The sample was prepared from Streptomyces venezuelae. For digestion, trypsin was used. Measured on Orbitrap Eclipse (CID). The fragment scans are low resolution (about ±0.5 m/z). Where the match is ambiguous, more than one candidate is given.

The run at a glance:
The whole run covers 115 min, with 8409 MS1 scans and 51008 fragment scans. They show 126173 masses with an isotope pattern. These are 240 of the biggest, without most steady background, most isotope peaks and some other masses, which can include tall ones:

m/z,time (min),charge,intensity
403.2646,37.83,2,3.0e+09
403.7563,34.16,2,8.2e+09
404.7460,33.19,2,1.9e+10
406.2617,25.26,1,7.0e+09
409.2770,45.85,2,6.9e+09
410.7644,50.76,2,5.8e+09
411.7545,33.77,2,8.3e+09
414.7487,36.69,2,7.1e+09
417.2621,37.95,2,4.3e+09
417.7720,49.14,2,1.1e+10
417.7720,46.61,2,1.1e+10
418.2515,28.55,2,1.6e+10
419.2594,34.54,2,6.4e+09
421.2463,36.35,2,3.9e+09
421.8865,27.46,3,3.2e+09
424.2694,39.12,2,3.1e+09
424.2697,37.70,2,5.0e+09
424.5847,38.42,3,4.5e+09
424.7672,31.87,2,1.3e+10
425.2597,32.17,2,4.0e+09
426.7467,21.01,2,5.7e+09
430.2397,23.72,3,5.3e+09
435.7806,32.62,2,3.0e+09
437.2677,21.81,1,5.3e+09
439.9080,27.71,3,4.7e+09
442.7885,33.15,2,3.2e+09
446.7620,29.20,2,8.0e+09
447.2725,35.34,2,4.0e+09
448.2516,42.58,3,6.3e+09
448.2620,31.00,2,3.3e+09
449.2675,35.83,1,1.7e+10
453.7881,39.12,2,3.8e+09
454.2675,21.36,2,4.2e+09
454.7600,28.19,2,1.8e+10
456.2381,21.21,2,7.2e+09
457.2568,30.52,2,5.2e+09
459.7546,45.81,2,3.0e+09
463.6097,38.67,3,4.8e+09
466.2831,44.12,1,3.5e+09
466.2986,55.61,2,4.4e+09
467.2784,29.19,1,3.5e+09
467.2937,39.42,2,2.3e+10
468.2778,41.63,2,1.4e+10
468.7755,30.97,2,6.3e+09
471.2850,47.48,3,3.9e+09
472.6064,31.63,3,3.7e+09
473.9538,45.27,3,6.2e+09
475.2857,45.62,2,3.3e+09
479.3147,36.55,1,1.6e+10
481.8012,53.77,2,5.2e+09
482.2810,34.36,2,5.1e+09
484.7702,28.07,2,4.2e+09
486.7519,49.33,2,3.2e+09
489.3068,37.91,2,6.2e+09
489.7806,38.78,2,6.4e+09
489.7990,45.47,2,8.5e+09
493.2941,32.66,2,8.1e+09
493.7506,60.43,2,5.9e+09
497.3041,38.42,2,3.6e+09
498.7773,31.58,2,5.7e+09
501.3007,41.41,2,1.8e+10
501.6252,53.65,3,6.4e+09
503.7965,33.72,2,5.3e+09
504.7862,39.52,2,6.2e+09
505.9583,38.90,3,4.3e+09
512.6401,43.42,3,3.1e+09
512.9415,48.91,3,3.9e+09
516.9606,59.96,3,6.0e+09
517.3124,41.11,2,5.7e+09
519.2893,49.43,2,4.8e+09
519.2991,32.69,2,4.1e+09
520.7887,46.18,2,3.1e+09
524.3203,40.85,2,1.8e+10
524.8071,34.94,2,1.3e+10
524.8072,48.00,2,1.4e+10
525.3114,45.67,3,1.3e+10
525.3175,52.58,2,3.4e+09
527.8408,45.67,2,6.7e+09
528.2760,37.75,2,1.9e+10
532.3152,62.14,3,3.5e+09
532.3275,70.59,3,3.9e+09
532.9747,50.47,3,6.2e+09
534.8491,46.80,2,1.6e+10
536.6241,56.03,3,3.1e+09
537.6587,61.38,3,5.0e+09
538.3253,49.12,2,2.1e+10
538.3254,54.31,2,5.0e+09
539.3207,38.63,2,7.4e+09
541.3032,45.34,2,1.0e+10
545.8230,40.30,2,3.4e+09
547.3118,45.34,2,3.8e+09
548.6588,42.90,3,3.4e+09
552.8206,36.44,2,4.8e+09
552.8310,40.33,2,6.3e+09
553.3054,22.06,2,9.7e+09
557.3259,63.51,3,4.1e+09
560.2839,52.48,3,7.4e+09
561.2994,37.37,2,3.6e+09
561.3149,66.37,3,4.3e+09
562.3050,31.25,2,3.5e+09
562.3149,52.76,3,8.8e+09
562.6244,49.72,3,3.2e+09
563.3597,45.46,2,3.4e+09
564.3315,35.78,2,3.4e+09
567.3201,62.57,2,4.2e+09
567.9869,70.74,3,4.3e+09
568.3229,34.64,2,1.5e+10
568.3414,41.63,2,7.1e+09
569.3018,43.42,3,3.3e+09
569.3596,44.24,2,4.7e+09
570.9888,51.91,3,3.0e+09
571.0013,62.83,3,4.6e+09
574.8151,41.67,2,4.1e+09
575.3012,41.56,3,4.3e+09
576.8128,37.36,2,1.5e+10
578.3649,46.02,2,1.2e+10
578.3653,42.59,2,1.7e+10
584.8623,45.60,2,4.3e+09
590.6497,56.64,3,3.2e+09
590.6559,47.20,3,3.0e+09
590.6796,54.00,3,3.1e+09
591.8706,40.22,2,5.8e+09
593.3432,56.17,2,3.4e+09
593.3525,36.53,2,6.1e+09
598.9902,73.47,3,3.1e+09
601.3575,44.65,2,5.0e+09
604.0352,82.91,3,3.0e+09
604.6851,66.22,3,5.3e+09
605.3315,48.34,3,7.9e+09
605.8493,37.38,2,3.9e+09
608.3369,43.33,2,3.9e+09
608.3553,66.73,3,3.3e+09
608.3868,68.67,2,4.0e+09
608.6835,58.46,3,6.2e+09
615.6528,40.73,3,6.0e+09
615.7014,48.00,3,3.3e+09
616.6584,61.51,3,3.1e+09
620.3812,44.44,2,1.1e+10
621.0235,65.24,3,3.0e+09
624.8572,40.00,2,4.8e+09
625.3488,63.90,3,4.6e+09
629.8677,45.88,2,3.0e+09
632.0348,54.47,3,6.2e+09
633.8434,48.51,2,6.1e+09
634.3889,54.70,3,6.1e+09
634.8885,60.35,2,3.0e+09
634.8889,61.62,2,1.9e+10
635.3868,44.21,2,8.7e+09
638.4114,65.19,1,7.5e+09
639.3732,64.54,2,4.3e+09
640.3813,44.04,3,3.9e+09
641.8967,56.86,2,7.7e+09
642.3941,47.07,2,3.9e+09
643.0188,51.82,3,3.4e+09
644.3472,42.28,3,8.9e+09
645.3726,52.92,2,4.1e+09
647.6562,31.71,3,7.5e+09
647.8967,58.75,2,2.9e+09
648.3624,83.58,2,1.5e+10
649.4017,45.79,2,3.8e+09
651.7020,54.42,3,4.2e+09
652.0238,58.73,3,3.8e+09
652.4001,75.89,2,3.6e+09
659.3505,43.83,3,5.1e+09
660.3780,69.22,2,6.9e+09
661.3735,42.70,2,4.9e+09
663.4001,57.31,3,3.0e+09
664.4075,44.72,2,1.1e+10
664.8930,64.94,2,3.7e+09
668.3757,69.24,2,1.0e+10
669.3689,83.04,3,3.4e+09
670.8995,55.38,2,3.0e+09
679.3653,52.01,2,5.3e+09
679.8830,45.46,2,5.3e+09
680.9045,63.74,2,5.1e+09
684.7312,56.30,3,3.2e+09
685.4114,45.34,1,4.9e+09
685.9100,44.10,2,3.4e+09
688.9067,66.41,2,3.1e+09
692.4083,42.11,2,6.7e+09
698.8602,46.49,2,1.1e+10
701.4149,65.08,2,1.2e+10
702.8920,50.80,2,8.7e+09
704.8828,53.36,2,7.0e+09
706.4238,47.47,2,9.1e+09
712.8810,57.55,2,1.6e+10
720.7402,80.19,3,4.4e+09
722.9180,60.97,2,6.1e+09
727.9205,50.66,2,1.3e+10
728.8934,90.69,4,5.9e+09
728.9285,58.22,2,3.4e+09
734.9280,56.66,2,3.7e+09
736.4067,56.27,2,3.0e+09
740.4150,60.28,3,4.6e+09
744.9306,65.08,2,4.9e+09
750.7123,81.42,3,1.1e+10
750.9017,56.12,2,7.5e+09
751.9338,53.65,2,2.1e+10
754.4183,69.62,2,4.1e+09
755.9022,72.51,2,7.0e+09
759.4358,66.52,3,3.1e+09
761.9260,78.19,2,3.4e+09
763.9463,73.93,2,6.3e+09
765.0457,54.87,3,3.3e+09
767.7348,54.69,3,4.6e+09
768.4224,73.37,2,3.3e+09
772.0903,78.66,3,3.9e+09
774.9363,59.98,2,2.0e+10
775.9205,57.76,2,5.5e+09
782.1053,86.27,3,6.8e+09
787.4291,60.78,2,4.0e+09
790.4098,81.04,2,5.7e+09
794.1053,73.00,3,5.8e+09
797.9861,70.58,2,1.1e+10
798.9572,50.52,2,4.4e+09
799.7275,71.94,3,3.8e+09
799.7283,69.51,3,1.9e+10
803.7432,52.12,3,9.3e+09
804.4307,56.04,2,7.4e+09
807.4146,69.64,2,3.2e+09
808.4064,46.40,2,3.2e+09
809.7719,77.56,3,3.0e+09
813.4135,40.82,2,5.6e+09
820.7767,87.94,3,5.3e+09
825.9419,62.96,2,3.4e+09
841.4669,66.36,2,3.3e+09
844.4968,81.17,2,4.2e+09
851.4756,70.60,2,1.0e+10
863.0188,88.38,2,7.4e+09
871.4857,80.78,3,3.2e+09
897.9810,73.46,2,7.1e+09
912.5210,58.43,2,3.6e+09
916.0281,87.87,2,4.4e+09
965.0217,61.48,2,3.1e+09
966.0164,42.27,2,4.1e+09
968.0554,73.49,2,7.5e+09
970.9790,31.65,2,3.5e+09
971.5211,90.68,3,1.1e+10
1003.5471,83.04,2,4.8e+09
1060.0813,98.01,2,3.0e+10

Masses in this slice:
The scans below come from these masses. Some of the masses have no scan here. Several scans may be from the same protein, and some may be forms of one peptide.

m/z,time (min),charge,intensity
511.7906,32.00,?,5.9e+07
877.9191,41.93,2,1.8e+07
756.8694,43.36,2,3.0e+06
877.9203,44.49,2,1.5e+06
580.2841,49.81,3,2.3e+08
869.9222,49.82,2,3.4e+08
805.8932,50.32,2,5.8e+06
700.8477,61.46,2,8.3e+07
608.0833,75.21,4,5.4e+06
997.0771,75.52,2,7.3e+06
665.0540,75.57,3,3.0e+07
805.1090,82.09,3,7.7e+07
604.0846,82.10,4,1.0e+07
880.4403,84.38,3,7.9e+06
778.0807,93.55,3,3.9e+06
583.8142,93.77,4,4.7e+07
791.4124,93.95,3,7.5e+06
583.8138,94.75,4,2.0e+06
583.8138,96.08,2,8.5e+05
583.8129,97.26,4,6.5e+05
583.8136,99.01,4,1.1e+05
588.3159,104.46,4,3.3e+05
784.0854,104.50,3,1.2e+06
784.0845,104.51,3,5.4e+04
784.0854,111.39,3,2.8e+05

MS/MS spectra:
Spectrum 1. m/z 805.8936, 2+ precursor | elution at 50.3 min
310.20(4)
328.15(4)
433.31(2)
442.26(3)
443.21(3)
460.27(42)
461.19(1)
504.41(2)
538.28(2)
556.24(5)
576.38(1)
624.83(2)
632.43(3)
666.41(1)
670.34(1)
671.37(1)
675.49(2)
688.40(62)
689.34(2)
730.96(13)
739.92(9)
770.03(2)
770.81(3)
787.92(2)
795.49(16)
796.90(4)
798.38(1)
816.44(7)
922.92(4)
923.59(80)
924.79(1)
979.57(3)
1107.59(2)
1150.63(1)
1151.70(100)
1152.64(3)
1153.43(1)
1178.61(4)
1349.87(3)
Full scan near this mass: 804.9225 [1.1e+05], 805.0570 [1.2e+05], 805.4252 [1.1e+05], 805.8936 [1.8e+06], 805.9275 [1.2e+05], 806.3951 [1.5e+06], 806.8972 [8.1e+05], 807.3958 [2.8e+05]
Leading candidate: [TMTpro]-QAQYQPMPTEN
Estimated probability: 99%
Next best: none
Matched peaks:
460.27	y4
688.40	y6
816.44	y7
979.57	y8
1178.61	y10
433.31	b1
504.41	b2
632.43	b3
795.49	b4
923.59	b5
1151.70	b7
1349.87	b9
442.26	y4-H2O
443.21	y4-NH3
670.34	y6-H2O
796.90	precursor-H2O²⁺
461.19	y4+i
689.34	y6+i
1152.64	b7+i

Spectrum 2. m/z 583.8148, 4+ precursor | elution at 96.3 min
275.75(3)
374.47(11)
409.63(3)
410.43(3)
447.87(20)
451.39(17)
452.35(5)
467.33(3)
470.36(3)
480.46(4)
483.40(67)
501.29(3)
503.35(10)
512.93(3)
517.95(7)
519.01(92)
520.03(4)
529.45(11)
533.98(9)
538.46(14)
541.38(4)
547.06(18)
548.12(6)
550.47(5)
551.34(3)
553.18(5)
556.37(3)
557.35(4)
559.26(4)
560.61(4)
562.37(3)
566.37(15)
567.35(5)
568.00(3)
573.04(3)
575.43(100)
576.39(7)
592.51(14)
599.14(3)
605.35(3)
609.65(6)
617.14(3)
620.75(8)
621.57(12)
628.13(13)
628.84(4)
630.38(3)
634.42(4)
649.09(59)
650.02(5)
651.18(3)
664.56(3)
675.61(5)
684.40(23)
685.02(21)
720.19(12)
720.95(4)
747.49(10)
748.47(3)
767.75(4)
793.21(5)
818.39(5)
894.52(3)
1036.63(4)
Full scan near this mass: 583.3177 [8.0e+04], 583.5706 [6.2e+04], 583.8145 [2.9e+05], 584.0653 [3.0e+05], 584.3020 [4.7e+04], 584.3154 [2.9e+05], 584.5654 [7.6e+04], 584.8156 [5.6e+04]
Leading candidate: [TMTpro]-ELEAFAAFGSD[Dehydrated]LDAASK[TMTpro]
Estimated probability: 40%
Next best: [TMTpro]-ELEAFAAFGSDLD[Dehydrated]AASK[TMTpro] (40%); [TMTpro]-ELEAFAAFGS[Dehydrated]DLDAASK[TMTpro] (5%)
Positional isomers that this scan does not fully resolve.
Matched peaks for the leading candidate:
451.39	y1
538.46	y2
503.35	y7²⁺
547.06	y8²⁺
575.43	y9²⁺
649.09	y10²⁺
684.40	y11²⁺
720.19	y12²⁺
747.49	b4
374.47	b4²⁺
894.52	b5
447.87	b5²⁺
483.40	b6²⁺
1036.63	b7
519.01	b7²⁺
592.51	b8²⁺
620.75	b9²⁺
566.37	y9-H2O²⁺
529.45	b2-H2O
452.35	y1+i
748.47	b4+i

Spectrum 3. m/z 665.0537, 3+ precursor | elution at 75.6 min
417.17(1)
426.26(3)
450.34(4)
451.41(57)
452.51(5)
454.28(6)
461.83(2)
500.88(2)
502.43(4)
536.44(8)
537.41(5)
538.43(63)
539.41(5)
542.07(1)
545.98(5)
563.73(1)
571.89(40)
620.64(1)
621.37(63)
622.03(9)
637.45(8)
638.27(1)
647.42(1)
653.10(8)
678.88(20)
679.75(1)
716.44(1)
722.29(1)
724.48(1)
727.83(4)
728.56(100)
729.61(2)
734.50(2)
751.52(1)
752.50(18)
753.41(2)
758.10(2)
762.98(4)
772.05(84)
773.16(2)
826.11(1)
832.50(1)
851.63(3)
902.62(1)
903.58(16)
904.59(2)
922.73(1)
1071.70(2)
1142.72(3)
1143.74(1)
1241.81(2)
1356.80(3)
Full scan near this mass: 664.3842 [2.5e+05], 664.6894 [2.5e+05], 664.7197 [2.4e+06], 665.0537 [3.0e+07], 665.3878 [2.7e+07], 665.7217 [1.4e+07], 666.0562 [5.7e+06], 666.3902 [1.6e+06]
Leading candidate: [TMTpro]-LLGEDAPAAVN[Deamidated]VSK[TMTpro]
Estimated probability: 99%
Next best: none
Matched peaks:
451.41	y1
538.43	y2
637.45	y3
752.50	y4
851.63	y5
426.26	y5²⁺
545.98	y8²⁺
903.58	b6
500.88	b7²⁺
1071.70	b8
536.44	b8²⁺
1142.72	b9
571.89	b9²⁺
1241.81	b10
621.37	b10²⁺
1356.80	b11
678.88	b11²⁺
728.56	b12²⁺
772.05	b13²⁺
762.98	b13-H2O²⁺
452.51	y1+i
539.41	y2+i
638.27	y3+i
753.41	y4+i

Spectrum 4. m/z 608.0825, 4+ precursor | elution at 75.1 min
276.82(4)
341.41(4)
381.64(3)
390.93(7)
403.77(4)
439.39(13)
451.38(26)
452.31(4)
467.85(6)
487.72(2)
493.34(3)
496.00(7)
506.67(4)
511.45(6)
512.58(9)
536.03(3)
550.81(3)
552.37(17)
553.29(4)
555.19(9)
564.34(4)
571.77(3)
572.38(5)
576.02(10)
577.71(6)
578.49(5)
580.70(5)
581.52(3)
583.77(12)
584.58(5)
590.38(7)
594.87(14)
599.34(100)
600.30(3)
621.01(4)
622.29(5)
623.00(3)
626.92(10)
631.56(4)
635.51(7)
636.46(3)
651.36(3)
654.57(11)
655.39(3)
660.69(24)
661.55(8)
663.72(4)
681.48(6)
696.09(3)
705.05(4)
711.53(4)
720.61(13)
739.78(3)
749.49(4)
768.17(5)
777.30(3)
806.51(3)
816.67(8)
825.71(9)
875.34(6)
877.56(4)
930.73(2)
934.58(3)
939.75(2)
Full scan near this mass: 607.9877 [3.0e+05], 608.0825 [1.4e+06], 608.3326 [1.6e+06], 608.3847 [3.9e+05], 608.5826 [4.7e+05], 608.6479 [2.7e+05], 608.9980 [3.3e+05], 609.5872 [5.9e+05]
Leading candidate: [TMTpro]-SDELGAGSM[Oxidation]TGLPIVETK[TMTpro]
Estimated probability: 99%
Next best: none
Matched peaks:
451.38	y1
552.37	y2
681.48	y3
749.49	b4
806.51	b5
877.56	b6
439.39	b6²⁺
934.58	b7
720.61	b12²⁺
825.71	b14²⁺
576.02	b9-H2O²⁺
452.31	y1+i
553.29	y2+i

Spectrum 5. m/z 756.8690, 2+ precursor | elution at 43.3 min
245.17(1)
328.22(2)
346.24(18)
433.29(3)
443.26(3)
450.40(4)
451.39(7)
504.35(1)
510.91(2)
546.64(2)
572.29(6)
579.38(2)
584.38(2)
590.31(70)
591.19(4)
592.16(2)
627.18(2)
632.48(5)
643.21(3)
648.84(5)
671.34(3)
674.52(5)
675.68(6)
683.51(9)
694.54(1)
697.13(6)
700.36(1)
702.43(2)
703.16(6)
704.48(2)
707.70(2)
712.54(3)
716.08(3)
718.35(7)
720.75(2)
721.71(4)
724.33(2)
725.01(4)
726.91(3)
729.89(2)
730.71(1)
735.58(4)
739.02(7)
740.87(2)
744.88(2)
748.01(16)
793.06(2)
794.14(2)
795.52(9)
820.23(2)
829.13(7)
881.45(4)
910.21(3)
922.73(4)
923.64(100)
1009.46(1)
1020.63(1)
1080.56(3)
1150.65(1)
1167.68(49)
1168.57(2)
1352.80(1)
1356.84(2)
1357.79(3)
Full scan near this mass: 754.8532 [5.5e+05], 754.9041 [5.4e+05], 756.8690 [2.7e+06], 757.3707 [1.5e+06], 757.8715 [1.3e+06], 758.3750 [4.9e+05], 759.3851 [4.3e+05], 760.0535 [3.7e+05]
Compared with scan 1, the neutral mass is about 98.05 Da lighter. The peaks in common include scan 1's b1, b3, b4 and b5. Shifted by that mass: scan 1's y6 to 590.31 (y5 here), y7 to 718.35 (y6 here), y8 to 881.45 (y7 here), y10 to 1080.56 (y9 here).
Leading candidate: [TMTpro]-QAQYQPM[Oxidation]PTE
Estimated probability: 99%
Next best: none
Matched peaks:
346.24	y3
590.31	y5
718.35	y6
881.45	y7
1080.56	y9
433.29	b1
632.48	b3
795.52	b4
923.64	b5
1020.63	b6
1167.68	b7
572.29	y5-H2O
748.01	precursor-H2O²⁺
591.19	y5+i
1168.57	b7+i

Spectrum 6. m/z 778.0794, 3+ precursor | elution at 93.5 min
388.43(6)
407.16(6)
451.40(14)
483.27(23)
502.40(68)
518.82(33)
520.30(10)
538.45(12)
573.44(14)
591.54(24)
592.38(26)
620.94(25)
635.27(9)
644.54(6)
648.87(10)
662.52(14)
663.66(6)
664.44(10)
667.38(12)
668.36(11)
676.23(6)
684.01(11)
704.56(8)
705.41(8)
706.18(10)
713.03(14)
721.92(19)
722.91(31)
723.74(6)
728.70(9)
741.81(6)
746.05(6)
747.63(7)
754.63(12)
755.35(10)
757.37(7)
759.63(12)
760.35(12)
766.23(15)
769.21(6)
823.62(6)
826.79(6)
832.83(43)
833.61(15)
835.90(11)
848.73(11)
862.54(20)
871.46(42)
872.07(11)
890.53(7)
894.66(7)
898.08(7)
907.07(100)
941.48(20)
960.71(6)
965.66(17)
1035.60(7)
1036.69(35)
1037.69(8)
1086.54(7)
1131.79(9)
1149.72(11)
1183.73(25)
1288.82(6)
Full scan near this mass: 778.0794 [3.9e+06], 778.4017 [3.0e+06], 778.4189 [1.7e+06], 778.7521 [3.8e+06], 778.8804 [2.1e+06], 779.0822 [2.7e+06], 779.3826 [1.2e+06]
Leading candidate: [TMTpro]-ELEAFAAFGSDLDAAS[Dehydrated]K[TMTpro]
Estimated probability: 85%
Next best: none
Matched peaks:
451.40	y1
520.30	y2
591.54	y3
662.52	y4
890.53	y6
1149.72	y9
648.87	y10²⁺
747.63	b4
894.66	b5
965.66	b6
1036.69	b7
518.82	b7²⁺
1183.73	b8
592.38	b8²⁺
620.94	b9²⁺
664.44	b10²⁺
721.92	b11²⁺
835.90	b13²⁺
871.46	b14²⁺
907.07	b15²⁺
502.40	y2-H2O
573.44	y3-H2O
644.54	y4-H2O
713.03	b11-H2O²⁺
862.54	b14-H2O²⁺
898.08	b15-H2O²⁺
663.66	y4+i
1037.69	b7+i

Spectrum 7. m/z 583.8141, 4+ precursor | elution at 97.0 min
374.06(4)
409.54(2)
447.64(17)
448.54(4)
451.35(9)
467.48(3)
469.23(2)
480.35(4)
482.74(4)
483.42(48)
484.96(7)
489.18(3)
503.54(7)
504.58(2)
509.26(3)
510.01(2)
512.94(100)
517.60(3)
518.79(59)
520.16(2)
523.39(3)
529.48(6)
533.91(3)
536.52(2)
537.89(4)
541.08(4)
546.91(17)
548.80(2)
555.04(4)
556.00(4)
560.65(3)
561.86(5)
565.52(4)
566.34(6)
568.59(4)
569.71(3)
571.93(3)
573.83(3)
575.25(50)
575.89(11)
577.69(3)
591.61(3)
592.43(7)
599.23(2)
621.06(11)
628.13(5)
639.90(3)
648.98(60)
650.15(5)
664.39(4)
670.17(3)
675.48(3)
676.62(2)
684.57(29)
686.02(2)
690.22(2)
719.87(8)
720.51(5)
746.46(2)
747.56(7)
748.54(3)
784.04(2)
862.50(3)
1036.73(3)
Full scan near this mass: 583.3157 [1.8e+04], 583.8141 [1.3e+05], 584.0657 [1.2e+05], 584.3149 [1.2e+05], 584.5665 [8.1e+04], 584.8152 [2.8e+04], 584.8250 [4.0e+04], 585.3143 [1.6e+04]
Leading candidate: [TMTpro]-ELEAFAAFGSDLD[Dehydrated]AASK[TMTpro]
Estimated probability: 35%
Next best: [TMTpro]-ELEAFAAFGSD[Dehydrated]LDAASK[TMTpro] (35%); [TMTpro]-ELEAFAAFGSDLDAAS[Dehydrated]K[TMTpro] (10%)
Positional isomers that this scan does not fully resolve.
Matched peaks for the leading candidate:
451.35	y1
546.91	y8²⁺
575.25	y9²⁺
648.98	y10²⁺
684.57	y11²⁺
719.87	y12²⁺
747.56	b4
447.64	b5²⁺
483.42	b6²⁺
518.79	b7²⁺
621.06	b9²⁺
748.54	b4+i

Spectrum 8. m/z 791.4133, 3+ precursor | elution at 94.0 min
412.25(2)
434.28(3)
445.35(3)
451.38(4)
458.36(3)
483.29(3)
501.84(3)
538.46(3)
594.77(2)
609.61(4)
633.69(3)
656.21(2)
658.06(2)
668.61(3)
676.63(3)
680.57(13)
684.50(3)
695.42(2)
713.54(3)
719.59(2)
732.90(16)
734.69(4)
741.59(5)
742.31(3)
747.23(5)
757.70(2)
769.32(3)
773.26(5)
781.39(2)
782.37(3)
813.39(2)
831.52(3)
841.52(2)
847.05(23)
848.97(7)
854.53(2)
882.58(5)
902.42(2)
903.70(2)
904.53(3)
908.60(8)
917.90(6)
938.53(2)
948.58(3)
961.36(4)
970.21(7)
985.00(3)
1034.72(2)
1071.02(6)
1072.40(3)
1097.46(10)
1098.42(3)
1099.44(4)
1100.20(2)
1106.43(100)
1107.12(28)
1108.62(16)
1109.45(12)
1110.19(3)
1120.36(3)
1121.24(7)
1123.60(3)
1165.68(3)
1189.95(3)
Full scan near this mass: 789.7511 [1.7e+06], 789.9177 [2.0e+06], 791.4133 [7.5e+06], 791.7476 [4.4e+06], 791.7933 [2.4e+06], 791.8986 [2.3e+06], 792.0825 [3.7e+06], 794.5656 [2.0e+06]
Leading candidate: [TMTpro]-ELEAFAAFGSDLDAASK[TMTpro] plus a sodium ion in place of a proton (+21.982 Da), site not determined
Estimated probability: 40%
Next best: none
Matched peaks:
451.38	y1
538.46	y2
680.57	y4
908.60	y6
732.90	b11²⁺
847.05	b13²⁺

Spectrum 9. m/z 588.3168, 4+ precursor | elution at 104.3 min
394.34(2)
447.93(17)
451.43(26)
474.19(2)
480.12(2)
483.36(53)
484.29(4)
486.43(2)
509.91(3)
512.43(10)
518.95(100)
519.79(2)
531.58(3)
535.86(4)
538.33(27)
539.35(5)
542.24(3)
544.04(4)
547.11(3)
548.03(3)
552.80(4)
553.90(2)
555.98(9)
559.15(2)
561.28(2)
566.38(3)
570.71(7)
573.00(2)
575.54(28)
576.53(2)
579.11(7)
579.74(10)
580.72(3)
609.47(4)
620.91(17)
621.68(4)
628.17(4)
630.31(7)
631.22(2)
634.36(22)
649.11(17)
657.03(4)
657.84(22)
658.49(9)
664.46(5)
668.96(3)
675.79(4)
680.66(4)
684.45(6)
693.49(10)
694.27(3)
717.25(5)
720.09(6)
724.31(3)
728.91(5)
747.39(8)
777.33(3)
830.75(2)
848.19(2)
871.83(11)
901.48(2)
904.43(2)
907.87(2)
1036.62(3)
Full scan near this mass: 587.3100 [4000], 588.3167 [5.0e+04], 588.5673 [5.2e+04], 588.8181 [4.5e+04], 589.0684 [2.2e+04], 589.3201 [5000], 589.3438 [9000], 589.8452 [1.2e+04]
Relative to scan 6, the neutral mass is about 18.02 Da heavier. The peaks in common include that scan's b4, b7, b7²⁺, b9²⁺, b14²⁺ and y1. Shifted by that mass, divided by the ion's charge: that scan's y2 to 538.33, y3 to 609.47, y10²⁺ to 657.84.
Leading candidate: [TMTpro]-ELEAFAAFGSDLDAASK[TMTpro]
Estimated probability: 99%
Next best: none
Matched peaks:
451.43	y1
538.33	y2
609.47	y3
512.43	y7²⁺
555.98	y8²⁺
657.84	y10²⁺
693.49	y11²⁺
728.91	y12²⁺
747.39	b4
447.93	b5²⁺
483.36	b6²⁺
1036.62	b7
518.95	b7²⁺
620.91	b9²⁺
871.83	b14²⁺
575.54	y9-H2O²⁺
649.11	y10-H2O²⁺
539.35	y2+i

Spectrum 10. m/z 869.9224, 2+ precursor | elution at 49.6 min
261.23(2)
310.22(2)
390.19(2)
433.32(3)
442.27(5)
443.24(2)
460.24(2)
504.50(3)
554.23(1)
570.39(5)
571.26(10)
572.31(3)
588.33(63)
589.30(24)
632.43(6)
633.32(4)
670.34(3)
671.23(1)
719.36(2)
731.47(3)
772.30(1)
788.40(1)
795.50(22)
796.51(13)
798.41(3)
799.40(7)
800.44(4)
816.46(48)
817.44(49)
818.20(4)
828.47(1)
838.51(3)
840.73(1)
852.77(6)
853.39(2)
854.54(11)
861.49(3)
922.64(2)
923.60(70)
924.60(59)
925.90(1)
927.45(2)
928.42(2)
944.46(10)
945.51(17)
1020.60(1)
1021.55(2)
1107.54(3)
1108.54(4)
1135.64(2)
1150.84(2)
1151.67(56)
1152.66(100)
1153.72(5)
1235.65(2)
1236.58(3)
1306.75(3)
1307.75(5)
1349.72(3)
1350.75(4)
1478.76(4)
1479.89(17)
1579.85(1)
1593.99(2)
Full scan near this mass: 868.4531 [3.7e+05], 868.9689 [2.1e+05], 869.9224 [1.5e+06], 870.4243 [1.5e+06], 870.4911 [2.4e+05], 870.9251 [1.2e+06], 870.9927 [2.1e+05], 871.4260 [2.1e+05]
Compared with scan 1, this peptide measures about 128.06 Da heavier. Recurring here: scan 1's b1, b2, b3, b4, b5, b7 and b9. Shifted by that mass: scan 1's y4 to 588.33 (y5 here), y6 to 816.46 (y7 here), y7 to 944.46 (y8 here), y8 to 1107.54 (y9 here), y10 to 1306.75 (y11 here).
Leading candidate: [TMTpro]-QAQYQPMPTENQ
Estimated probability: 99%
Next best: none
Matched peaks:
261.23	y2
390.19	y3
588.33	y5
719.36	y6
816.46	y7
944.46	y8
1107.54	y9
1306.75	y11
433.32	b1
504.50	b2
632.43	b3
795.50	b4
923.60	b5
1020.60	b6
1151.67	b7
1349.72	b9
1478.76	b10
570.39	y5-H2O
571.26	y5-NH3
798.41	y7-H2O
799.40	y7-NH3
927.45	y8-NH3
572.31	y5-NH3+i
589.30	y5+i
796.51	b4+i
800.44	y7-NH3+i
928.42	y8-NH3+i

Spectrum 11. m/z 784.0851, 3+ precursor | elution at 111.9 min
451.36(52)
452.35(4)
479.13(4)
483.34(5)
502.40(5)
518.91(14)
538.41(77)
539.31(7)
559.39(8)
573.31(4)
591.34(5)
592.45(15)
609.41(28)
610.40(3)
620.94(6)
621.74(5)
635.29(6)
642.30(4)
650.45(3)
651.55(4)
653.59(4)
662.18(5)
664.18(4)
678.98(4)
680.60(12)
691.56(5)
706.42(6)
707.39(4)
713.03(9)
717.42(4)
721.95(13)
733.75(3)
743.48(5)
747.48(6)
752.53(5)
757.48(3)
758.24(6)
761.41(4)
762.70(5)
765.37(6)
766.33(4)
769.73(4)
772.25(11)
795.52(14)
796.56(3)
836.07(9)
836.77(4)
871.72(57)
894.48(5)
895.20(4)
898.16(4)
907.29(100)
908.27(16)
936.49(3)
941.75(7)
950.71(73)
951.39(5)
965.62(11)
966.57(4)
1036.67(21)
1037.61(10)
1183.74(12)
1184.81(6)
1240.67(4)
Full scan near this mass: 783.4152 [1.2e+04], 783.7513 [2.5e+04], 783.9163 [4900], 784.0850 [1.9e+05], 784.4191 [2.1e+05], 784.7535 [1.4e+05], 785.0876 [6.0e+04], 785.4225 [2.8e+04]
The same neutral mass as scan 9, in a different charge state, but 8 min later. Shared peaks include scan 9's b4, b7, b7²⁺, b9²⁺, b14²⁺, y1, y2 and y3.
Leading candidate: [TMTpro]-ELEAFAAFGSDLDAASK[TMTpro]
Estimated probability: 99%
Next best: none
Matched peaks:
451.36	y1
538.41	y2
609.41	y3
680.60	y4
795.52	y5
747.48	b4
894.48	b5
965.62	b6
1036.67	b7
518.91	b7²⁺
1183.74	b8
1240.67	b9
620.94	b9²⁺
721.95	b11²⁺
836.07	b13²⁺
871.72	b14²⁺
907.29	b15²⁺
950.71	b16²⁺
713.03	b11-H2O²⁺
592.45	b8²⁺ or y3-NH3
452.35	y1+i
539.31	y2+i
610.40	y3+i
796.56	y5+i
966.57	b6+i
1037.61	b7+i
1184.81	b8+i

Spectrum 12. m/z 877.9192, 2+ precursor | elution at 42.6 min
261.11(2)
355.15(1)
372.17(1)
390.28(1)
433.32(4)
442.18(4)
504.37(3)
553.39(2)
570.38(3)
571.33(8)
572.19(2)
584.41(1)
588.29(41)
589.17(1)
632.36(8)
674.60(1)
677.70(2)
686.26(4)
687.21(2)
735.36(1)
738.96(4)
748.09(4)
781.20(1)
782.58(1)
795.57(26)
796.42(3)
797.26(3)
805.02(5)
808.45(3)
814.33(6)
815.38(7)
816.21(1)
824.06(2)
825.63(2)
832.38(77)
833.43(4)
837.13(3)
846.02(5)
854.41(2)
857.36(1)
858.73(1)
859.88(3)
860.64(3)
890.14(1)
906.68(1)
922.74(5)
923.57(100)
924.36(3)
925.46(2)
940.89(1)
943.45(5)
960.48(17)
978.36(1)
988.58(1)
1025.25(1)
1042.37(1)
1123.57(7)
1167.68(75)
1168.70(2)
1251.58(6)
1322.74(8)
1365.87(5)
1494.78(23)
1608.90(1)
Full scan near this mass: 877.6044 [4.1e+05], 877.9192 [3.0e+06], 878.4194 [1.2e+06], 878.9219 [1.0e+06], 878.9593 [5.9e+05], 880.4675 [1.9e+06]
Relative to scan 10, this peptide measures about 15.99 Da heavier. The peaks in common include that scan's b1, b2, b3, b4, b5, y2 and y5. Moved by the same mass: scan 10's b7 to 1167.68, b9 to 1365.87, b10 to 1494.78, y7 to 832.38, y8 to 960.48.
Leading candidate: [TMTpro]-QAQYQPM[Oxidation]PTENQ
Estimated probability: 99%
Next best: none
Matched peaks:
261.11	y2
588.29	y5
832.38	y7
960.48	y8
1123.57	y9
1251.58	y10
1322.74	y11
433.32	b1
504.37	b2
632.36	b3
795.57	b4
923.57	b5
1167.68	b7
1365.87	b9
1494.78	b10
570.38	y5-H2O
571.33	y5-NH3
814.33	y7-H2O
815.38	y7-NH3
943.45	y8-NH3
572.19	y5-NH3+i
589.17	y5+i
796.42	b4+i
816.21	y7-NH3+i
833.43	y7+i
1168.70	b7+i

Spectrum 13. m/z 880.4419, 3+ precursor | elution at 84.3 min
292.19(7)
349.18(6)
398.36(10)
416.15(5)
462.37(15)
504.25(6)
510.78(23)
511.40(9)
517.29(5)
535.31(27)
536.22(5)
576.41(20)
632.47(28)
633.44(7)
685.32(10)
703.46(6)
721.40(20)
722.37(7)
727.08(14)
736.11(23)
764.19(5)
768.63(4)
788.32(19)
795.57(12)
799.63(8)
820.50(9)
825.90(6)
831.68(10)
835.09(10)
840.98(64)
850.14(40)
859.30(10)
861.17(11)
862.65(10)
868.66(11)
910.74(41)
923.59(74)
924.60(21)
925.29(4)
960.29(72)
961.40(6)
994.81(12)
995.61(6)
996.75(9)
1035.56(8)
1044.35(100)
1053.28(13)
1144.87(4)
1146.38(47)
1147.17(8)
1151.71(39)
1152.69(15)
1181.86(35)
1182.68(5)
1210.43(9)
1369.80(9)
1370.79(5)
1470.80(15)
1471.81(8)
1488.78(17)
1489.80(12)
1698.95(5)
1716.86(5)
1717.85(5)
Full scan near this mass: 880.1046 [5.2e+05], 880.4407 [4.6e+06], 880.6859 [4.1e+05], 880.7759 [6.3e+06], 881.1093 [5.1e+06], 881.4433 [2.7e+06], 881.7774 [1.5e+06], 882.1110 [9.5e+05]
Compared with scan 10, the neutral mass is about 900.47 Da heavier. The peaks in common include scan 10's b2, b3, b4, b5 and b7. Moved by the same mass: scan 10's y5 to 1488.78 (y14 here), y7 to 1716.86 (y16 here).
Leading candidate: [TMTpro]-QAQYQPMPTENQVVSVWAGTT
Estimated probability: 90%
Next best: none
Matched peaks:
349.18	y4
535.31	y5
721.40	y7
820.50	y8
1488.78	y14
1716.86	y16
504.25	b2
632.47	b3
795.57	b4
398.36	b4²⁺
923.59	b5
462.37	b5²⁺
1151.71	b7
576.41	b7²⁺
861.17	b12²⁺
910.74	b13²⁺
960.29	b14²⁺
1053.28	b16²⁺
1146.38	b17²⁺
1181.86	b18²⁺
1210.43	b19²⁺
517.29	y5-H2O
703.46	y7-H2O
1470.80	y14-H2O
1698.95	y16-H2O
994.81	b15-H2O²⁺
1044.35	b16-H2O²⁺
536.22	y5+i
633.44	b3+i
722.37	y7+i
924.60	b5+i
1152.69	b7+i
1471.81	y14-H2O+i
1489.80	y14+i
1717.85	y16+i

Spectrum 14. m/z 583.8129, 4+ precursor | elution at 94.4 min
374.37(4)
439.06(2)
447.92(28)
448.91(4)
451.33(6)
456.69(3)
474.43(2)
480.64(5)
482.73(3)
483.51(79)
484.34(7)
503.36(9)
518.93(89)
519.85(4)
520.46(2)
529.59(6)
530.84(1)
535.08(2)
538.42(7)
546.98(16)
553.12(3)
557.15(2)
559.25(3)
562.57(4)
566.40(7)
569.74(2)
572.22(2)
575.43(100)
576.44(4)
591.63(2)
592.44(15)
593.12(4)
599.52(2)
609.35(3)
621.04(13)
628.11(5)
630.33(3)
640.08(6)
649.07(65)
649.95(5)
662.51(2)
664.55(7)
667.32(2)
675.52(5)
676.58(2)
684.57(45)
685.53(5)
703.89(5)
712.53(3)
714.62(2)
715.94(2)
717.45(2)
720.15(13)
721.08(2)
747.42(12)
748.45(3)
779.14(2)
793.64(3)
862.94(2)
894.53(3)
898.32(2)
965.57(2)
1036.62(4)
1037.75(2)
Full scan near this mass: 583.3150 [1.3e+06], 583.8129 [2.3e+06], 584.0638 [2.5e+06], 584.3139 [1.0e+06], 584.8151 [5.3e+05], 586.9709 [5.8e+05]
Same neutral mass as scan 6, in a different charge state. A modification may sit on another residue here, which would move the fragments between the two sites. Recurring here: scan 6's b4, b5, b7, b7²⁺, b9²⁺, y1 and y10²⁺.
Leading candidate: [TMTpro]-ELEAFAAFGSD[Dehydrated]LDAASK[TMTpro]
Estimated probability: 50%
Next best: [TMTpro]-ELEAFAAFGSDLD[Dehydrated]AASK[TMTpro] (25%); [TMTpro]-ELEAFAAFGS[Dehydrated]DLDAASK[TMTpro] (5%)
Positional isomers that this scan does not fully resolve.
Matched peaks for the leading candidate:
451.33	y1
538.42	y2
609.35	y3
503.36	y7²⁺
546.98	y8²⁺
575.43	y9²⁺
649.07	y10²⁺
684.57	y11²⁺
720.15	y12²⁺
793.64	y13²⁺
747.42	b4
894.53	b5
447.92	b5²⁺
483.51	b6²⁺
1036.62	b7
518.93	b7²⁺
621.04	b9²⁺
592.44	b8²⁺ or y3-NH3
748.45	b4+i
1037.75	b7+i

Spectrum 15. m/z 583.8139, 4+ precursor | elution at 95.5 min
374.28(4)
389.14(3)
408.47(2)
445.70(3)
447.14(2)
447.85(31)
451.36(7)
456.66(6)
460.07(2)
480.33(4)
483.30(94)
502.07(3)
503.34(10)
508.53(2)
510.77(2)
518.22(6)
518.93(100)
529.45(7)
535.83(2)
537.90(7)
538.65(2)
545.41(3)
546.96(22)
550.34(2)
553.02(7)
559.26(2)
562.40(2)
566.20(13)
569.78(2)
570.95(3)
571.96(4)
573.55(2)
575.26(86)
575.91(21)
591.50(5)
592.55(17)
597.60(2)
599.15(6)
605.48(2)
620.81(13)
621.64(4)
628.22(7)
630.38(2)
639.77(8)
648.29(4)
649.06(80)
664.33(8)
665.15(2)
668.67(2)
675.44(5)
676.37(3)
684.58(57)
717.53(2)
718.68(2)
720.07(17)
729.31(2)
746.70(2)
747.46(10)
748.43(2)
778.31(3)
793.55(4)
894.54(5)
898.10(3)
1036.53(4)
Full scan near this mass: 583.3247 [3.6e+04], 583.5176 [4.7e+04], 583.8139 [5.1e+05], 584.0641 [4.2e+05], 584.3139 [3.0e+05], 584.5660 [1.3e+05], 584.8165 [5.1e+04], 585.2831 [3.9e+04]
The same neutral mass as scan 6, in a different charge state, but 2 min later. Recurring here: that scan's b7, b7²⁺, b8²⁺, b9²⁺, b10²⁺, y1, y3 and y10²⁺.
Leading candidate: [TMTpro]-ELEAFAAFGSDLDAAS[Dehydrated]K[TMTpro]
Estimated probability: 65%
Next best: [TMTpro]-ELEAFAAFGSDLD[Dehydrated]AASK[TMTpro] (20%)
Positional isomers that this scan does not fully resolve.
Matched peaks for the leading candidate:
451.36	y1
591.50	y3
546.96	y8²⁺
575.26	y9²⁺
649.06	y10²⁺
684.58	y11²⁺
720.07	y12²⁺
793.55	y13²⁺
747.46	b4
894.54	b5
447.85	b5²⁺
483.30	b6²⁺
1036.53	b7
518.93	b7²⁺
592.55	b8²⁺
620.81	b9²⁺
664.33	b10²⁺
566.20	y9-H2O²⁺
503.34	y2-NH3 or y7²⁺
748.43	b4+i

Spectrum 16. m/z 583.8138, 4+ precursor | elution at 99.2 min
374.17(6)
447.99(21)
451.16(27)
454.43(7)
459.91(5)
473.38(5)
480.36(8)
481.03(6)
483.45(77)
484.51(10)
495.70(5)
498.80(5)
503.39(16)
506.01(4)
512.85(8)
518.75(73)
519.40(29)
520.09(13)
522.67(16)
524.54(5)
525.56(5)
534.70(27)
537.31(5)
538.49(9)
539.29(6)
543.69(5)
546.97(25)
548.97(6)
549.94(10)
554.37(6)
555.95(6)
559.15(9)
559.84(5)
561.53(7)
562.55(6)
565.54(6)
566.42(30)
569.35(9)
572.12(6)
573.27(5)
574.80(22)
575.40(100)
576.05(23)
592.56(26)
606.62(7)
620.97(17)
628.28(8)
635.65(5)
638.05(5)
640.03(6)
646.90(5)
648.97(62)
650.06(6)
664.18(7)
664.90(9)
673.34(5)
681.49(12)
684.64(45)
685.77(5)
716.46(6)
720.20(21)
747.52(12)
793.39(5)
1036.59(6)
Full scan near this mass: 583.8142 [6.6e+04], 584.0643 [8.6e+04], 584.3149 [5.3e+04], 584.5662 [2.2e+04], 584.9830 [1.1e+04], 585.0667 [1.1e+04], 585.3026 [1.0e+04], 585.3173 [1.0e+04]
Same neutral mass as scan 6, at another charge, but 6 min later. Shared peaks include that scan's b7, b7²⁺, b8²⁺, b9²⁺, y1, y2 and y10²⁺.
Leading candidate: [TMTpro]-ELEAFAAFGSDLDAAS[Dehydrated]K[TMTpro]
Estimated probability: 55%
Next best: [TMTpro]-ELEAFAAFGSD[Dehydrated]LDAASK[TMTpro] (15%); [TMTpro]-ELEAFAAFGSDLD[Dehydrated]AASK[TMTpro] (15%)
Positional isomers that this scan does not fully resolve.
Matched peaks for the leading candidate:
451.16	y1
520.09	y2
575.40	y9²⁺
648.97	y10²⁺
684.64	y11²⁺
720.20	y12²⁺
793.39	y13²⁺
1036.59	b7
518.75	b7²⁺
592.56	b8²⁺
620.97	b9²⁺
546.97	y8²⁺ or b2

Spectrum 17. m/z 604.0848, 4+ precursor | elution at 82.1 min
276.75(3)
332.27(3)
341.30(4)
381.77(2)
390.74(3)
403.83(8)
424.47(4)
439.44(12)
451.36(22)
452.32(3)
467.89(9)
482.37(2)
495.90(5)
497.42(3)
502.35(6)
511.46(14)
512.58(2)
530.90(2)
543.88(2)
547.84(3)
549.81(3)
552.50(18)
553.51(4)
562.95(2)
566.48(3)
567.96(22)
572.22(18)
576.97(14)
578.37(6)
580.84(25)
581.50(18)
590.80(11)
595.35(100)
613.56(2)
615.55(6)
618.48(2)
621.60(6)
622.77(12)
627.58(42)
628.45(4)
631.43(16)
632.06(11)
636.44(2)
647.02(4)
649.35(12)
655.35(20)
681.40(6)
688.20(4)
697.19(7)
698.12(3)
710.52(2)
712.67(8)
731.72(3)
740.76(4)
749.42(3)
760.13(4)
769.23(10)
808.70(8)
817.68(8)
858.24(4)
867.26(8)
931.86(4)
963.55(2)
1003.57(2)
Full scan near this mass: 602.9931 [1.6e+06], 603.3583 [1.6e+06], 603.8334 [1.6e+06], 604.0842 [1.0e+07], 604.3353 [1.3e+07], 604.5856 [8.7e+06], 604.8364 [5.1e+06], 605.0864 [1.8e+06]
Against scan 4, this peptide measures about 15.99 Da lighter. Recurring here: scan 4's b4, b6²⁺, y1 and y3. Moved by the same mass, divided by the ion's charge: that scan's b14²⁺ to 817.68.
Leading candidate: [TMTpro]-SDELGAGSMTGLPIVETK[TMTpro]
Estimated probability: 99%
Next best: none
Matched peaks:
451.36	y1
681.40	y3
580.84	y8²⁺
631.43	y9²⁺
769.23	y12²⁺
636.44	b3
749.42	b4
439.44	b6²⁺
467.89	b7²⁺
511.46	b8²⁺
576.97	b9²⁺
627.58	b10²⁺
817.68	b14²⁺
867.26	b15²⁺
567.96	b9-H2O²⁺
552.50	y2 or y7²⁺
452.32	y1+i

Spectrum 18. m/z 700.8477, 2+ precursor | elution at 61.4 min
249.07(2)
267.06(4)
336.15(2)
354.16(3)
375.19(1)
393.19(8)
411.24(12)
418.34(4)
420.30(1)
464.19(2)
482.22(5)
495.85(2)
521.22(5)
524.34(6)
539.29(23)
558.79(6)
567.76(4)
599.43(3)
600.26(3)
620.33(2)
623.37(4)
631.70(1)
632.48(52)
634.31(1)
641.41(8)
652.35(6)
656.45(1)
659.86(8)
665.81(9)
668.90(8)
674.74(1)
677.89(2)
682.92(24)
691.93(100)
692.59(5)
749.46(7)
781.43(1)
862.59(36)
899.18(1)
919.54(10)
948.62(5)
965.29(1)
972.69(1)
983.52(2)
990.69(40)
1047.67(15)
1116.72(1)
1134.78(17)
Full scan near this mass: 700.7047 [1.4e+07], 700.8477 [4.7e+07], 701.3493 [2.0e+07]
Leading candidate: [TMTpro]-LSDELGAGSM[Oxidation]T
Estimated probability: 99%
Next best: none
Matched peaks:
267.06	y2
354.16	y3
411.24	y4
482.22	y5
539.29	y6
652.35	y7
418.34	b1
749.46	b4
862.59	b5
919.54	b6
990.69	b7
1047.67	b8
1134.78	b9
249.07	y2-H2O
336.15	y3-H2O
393.19	y4-H2O
464.19	y5-H2O
521.22	y6-H2O
634.31	y7-H2O
691.93	precursor-H2O²⁺

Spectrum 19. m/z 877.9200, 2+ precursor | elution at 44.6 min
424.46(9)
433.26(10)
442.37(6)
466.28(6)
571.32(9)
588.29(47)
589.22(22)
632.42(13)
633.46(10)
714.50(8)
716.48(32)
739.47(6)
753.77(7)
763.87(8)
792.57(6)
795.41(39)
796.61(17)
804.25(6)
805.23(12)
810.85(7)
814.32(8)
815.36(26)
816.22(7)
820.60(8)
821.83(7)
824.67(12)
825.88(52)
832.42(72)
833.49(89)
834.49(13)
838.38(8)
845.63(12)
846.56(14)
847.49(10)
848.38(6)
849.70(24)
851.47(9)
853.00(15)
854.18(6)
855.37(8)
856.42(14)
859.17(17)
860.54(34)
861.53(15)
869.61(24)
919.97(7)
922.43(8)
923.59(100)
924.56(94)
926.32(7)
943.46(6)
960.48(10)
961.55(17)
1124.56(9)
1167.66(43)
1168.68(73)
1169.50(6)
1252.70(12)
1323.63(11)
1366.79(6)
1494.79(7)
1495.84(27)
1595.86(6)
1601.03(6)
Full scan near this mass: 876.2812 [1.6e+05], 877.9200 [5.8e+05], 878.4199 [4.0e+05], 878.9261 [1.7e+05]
The same precursor as scan 12, but 2 min later. The peaks in common include that scan's b3, b4, b5, b7, b10, y5, y7 and y8.
Leading candidate: [TMTpro]-QAQYQPM[Oxidation]PTENQ
Estimated probability: 99%
Next best: none
Matched peaks:
588.29	y5
832.42	y7
960.48	y8
433.26	b1
632.42	b3
795.41	b4
923.59	b5
1167.66	b7
1494.79	b10
571.32	y5-NH3
814.32	y7-H2O
815.36	y7-NH3
943.46	y8-NH3
589.22	y5+i
816.22	y7-NH3+i

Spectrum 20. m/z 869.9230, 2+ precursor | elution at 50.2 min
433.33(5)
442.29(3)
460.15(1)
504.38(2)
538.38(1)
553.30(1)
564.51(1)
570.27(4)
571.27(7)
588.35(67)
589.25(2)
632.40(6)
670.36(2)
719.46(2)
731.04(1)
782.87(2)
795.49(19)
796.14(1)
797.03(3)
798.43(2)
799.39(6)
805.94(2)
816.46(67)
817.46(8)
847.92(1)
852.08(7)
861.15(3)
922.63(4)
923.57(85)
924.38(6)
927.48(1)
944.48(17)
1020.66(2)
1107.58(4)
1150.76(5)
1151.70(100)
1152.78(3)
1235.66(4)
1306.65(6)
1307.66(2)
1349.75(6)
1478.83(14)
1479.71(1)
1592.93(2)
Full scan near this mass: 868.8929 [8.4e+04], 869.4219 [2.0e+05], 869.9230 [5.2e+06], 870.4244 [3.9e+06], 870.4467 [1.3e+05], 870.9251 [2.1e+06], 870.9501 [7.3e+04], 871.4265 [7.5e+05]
Same precursor as scan 10. Recurring here: that scan's b7, b9, b10, y5, y7, y8, y9 and y11.
Leading candidate: [TMTpro]-QAQYQPMPTENQ
Estimated probability: 99%
Next best: none
Matched peaks:
588.35	y5
816.46	y7
944.48	y8
1107.58	y9
1235.66	y10
1306.65	y11
433.33	b1
504.38	b2
632.40	b3
795.49	b4
923.57	b5
1020.66	b6
1151.70	b7
1349.75	b9
1478.83	b10
1592.93	b11
570.27	y5-H2O
571.27	y5-NH3
798.43	y7-H2O
799.39	y7-NH3
861.15	precursor-H2O²⁺
589.25	y5+i
817.46	y7+i
924.38	b5+i
1152.78	b7+i
1307.66	y11+i
1479.71	b10+i

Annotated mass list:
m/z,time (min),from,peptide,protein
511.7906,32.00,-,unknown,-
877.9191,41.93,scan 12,[TMTpro]-QAQYQPM[Oxidation]PTENQ,atpA
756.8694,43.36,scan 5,[TMTpro]-QAQYQPM[Oxidation]PTE,atpA
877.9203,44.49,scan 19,[TMTpro]-QAQYQPM[Oxidation]PTENQ,atpA
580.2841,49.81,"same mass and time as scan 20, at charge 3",[TMTpro]-QAQYQPMPTENQ,atpA
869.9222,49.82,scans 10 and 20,[TMTpro]-QAQYQPMPTENQ,atpA
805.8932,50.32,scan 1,[TMTpro]-QAQYQPMPTEN,atpA
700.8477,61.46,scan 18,[TMTpro]-LSDELGAGSM[Oxidation]T,atpA
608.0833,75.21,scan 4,[TMTpro]-SDELGAGSM[Oxidation]TGLPIVETK[TMTpro],atpA
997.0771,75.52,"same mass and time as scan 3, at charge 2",[TMTpro]-LLGEDAPAAVN[Deamidated]VSK[TMTpro],atpA
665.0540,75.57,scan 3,[TMTpro]-LLGEDAPAAVN[Deamidated]VSK[TMTpro],atpA
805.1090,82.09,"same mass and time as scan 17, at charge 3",[TMTpro]-SDELGAGSMTGLPIVETK[TMTpro],atpA
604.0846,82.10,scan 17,[TMTpro]-SDELGAGSMTGLPIVETK[TMTpro],atpA
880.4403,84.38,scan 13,[TMTpro]-QAQYQPMPTENQVVSVWAGTT,atpA
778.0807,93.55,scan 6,[TMTpro]-ELEAFAAFGSDLDAAS[Dehydrated]K[TMTpro],atpA
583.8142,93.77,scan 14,[TMTpro]-ELEAFAAFGSD[Dehydrated]LDAASK[TMTpro] (site uncertain),atpA
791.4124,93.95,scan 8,[TMTpro]-ELEAFAAFGSDLDAASK[TMTpro] with a sodium ion in place of a proton (+21.982 Da); the site is not settled (only a guess),"atpA, if the peptide is right"
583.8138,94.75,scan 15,[TMTpro]-ELEAFAAFGSDLDAAS[Dehydrated]K[TMTpro] (site uncertain),atpA
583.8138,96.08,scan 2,[TMTpro]-ELEAFAAFGSD[Dehydrated]LDAASK[TMTpro] (site uncertain),atpA
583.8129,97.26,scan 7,[TMTpro]-ELEAFAAFGSDLD[Dehydrated]AASK[TMTpro] (site uncertain),atpA
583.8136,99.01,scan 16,[TMTpro]-ELEAFAAFGSDLDAAS[Dehydrated]K[TMTpro] (site uncertain),atpA
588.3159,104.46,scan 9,[TMTpro]-ELEAFAAFGSDLDAASK[TMTpro],atpA
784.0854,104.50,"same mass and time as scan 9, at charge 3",[TMTpro]-ELEAFAAFGSDLDAASK[TMTpro],atpA
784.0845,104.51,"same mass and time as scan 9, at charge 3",[TMTpro]-ELEAFAAFGSDLDAASK[TMTpro],atpA
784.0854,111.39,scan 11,[TMTpro]-ELEAFAAFGSDLDAASK[TMTpro],atpA

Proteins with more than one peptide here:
- Scans 1, 2, 3, 4, 5, 6, 7, 9, 10, 11, 12, 13, 14, 15, 16, 17, 18, 19 and 20: 8 peptides of ATP synthase subunit alpha (atpA, A0A5P2ANE4). These scans cover residues 316-334, 403-419, 434-454 and 519-532 of its 532 residues. Scan 8 may belong here too.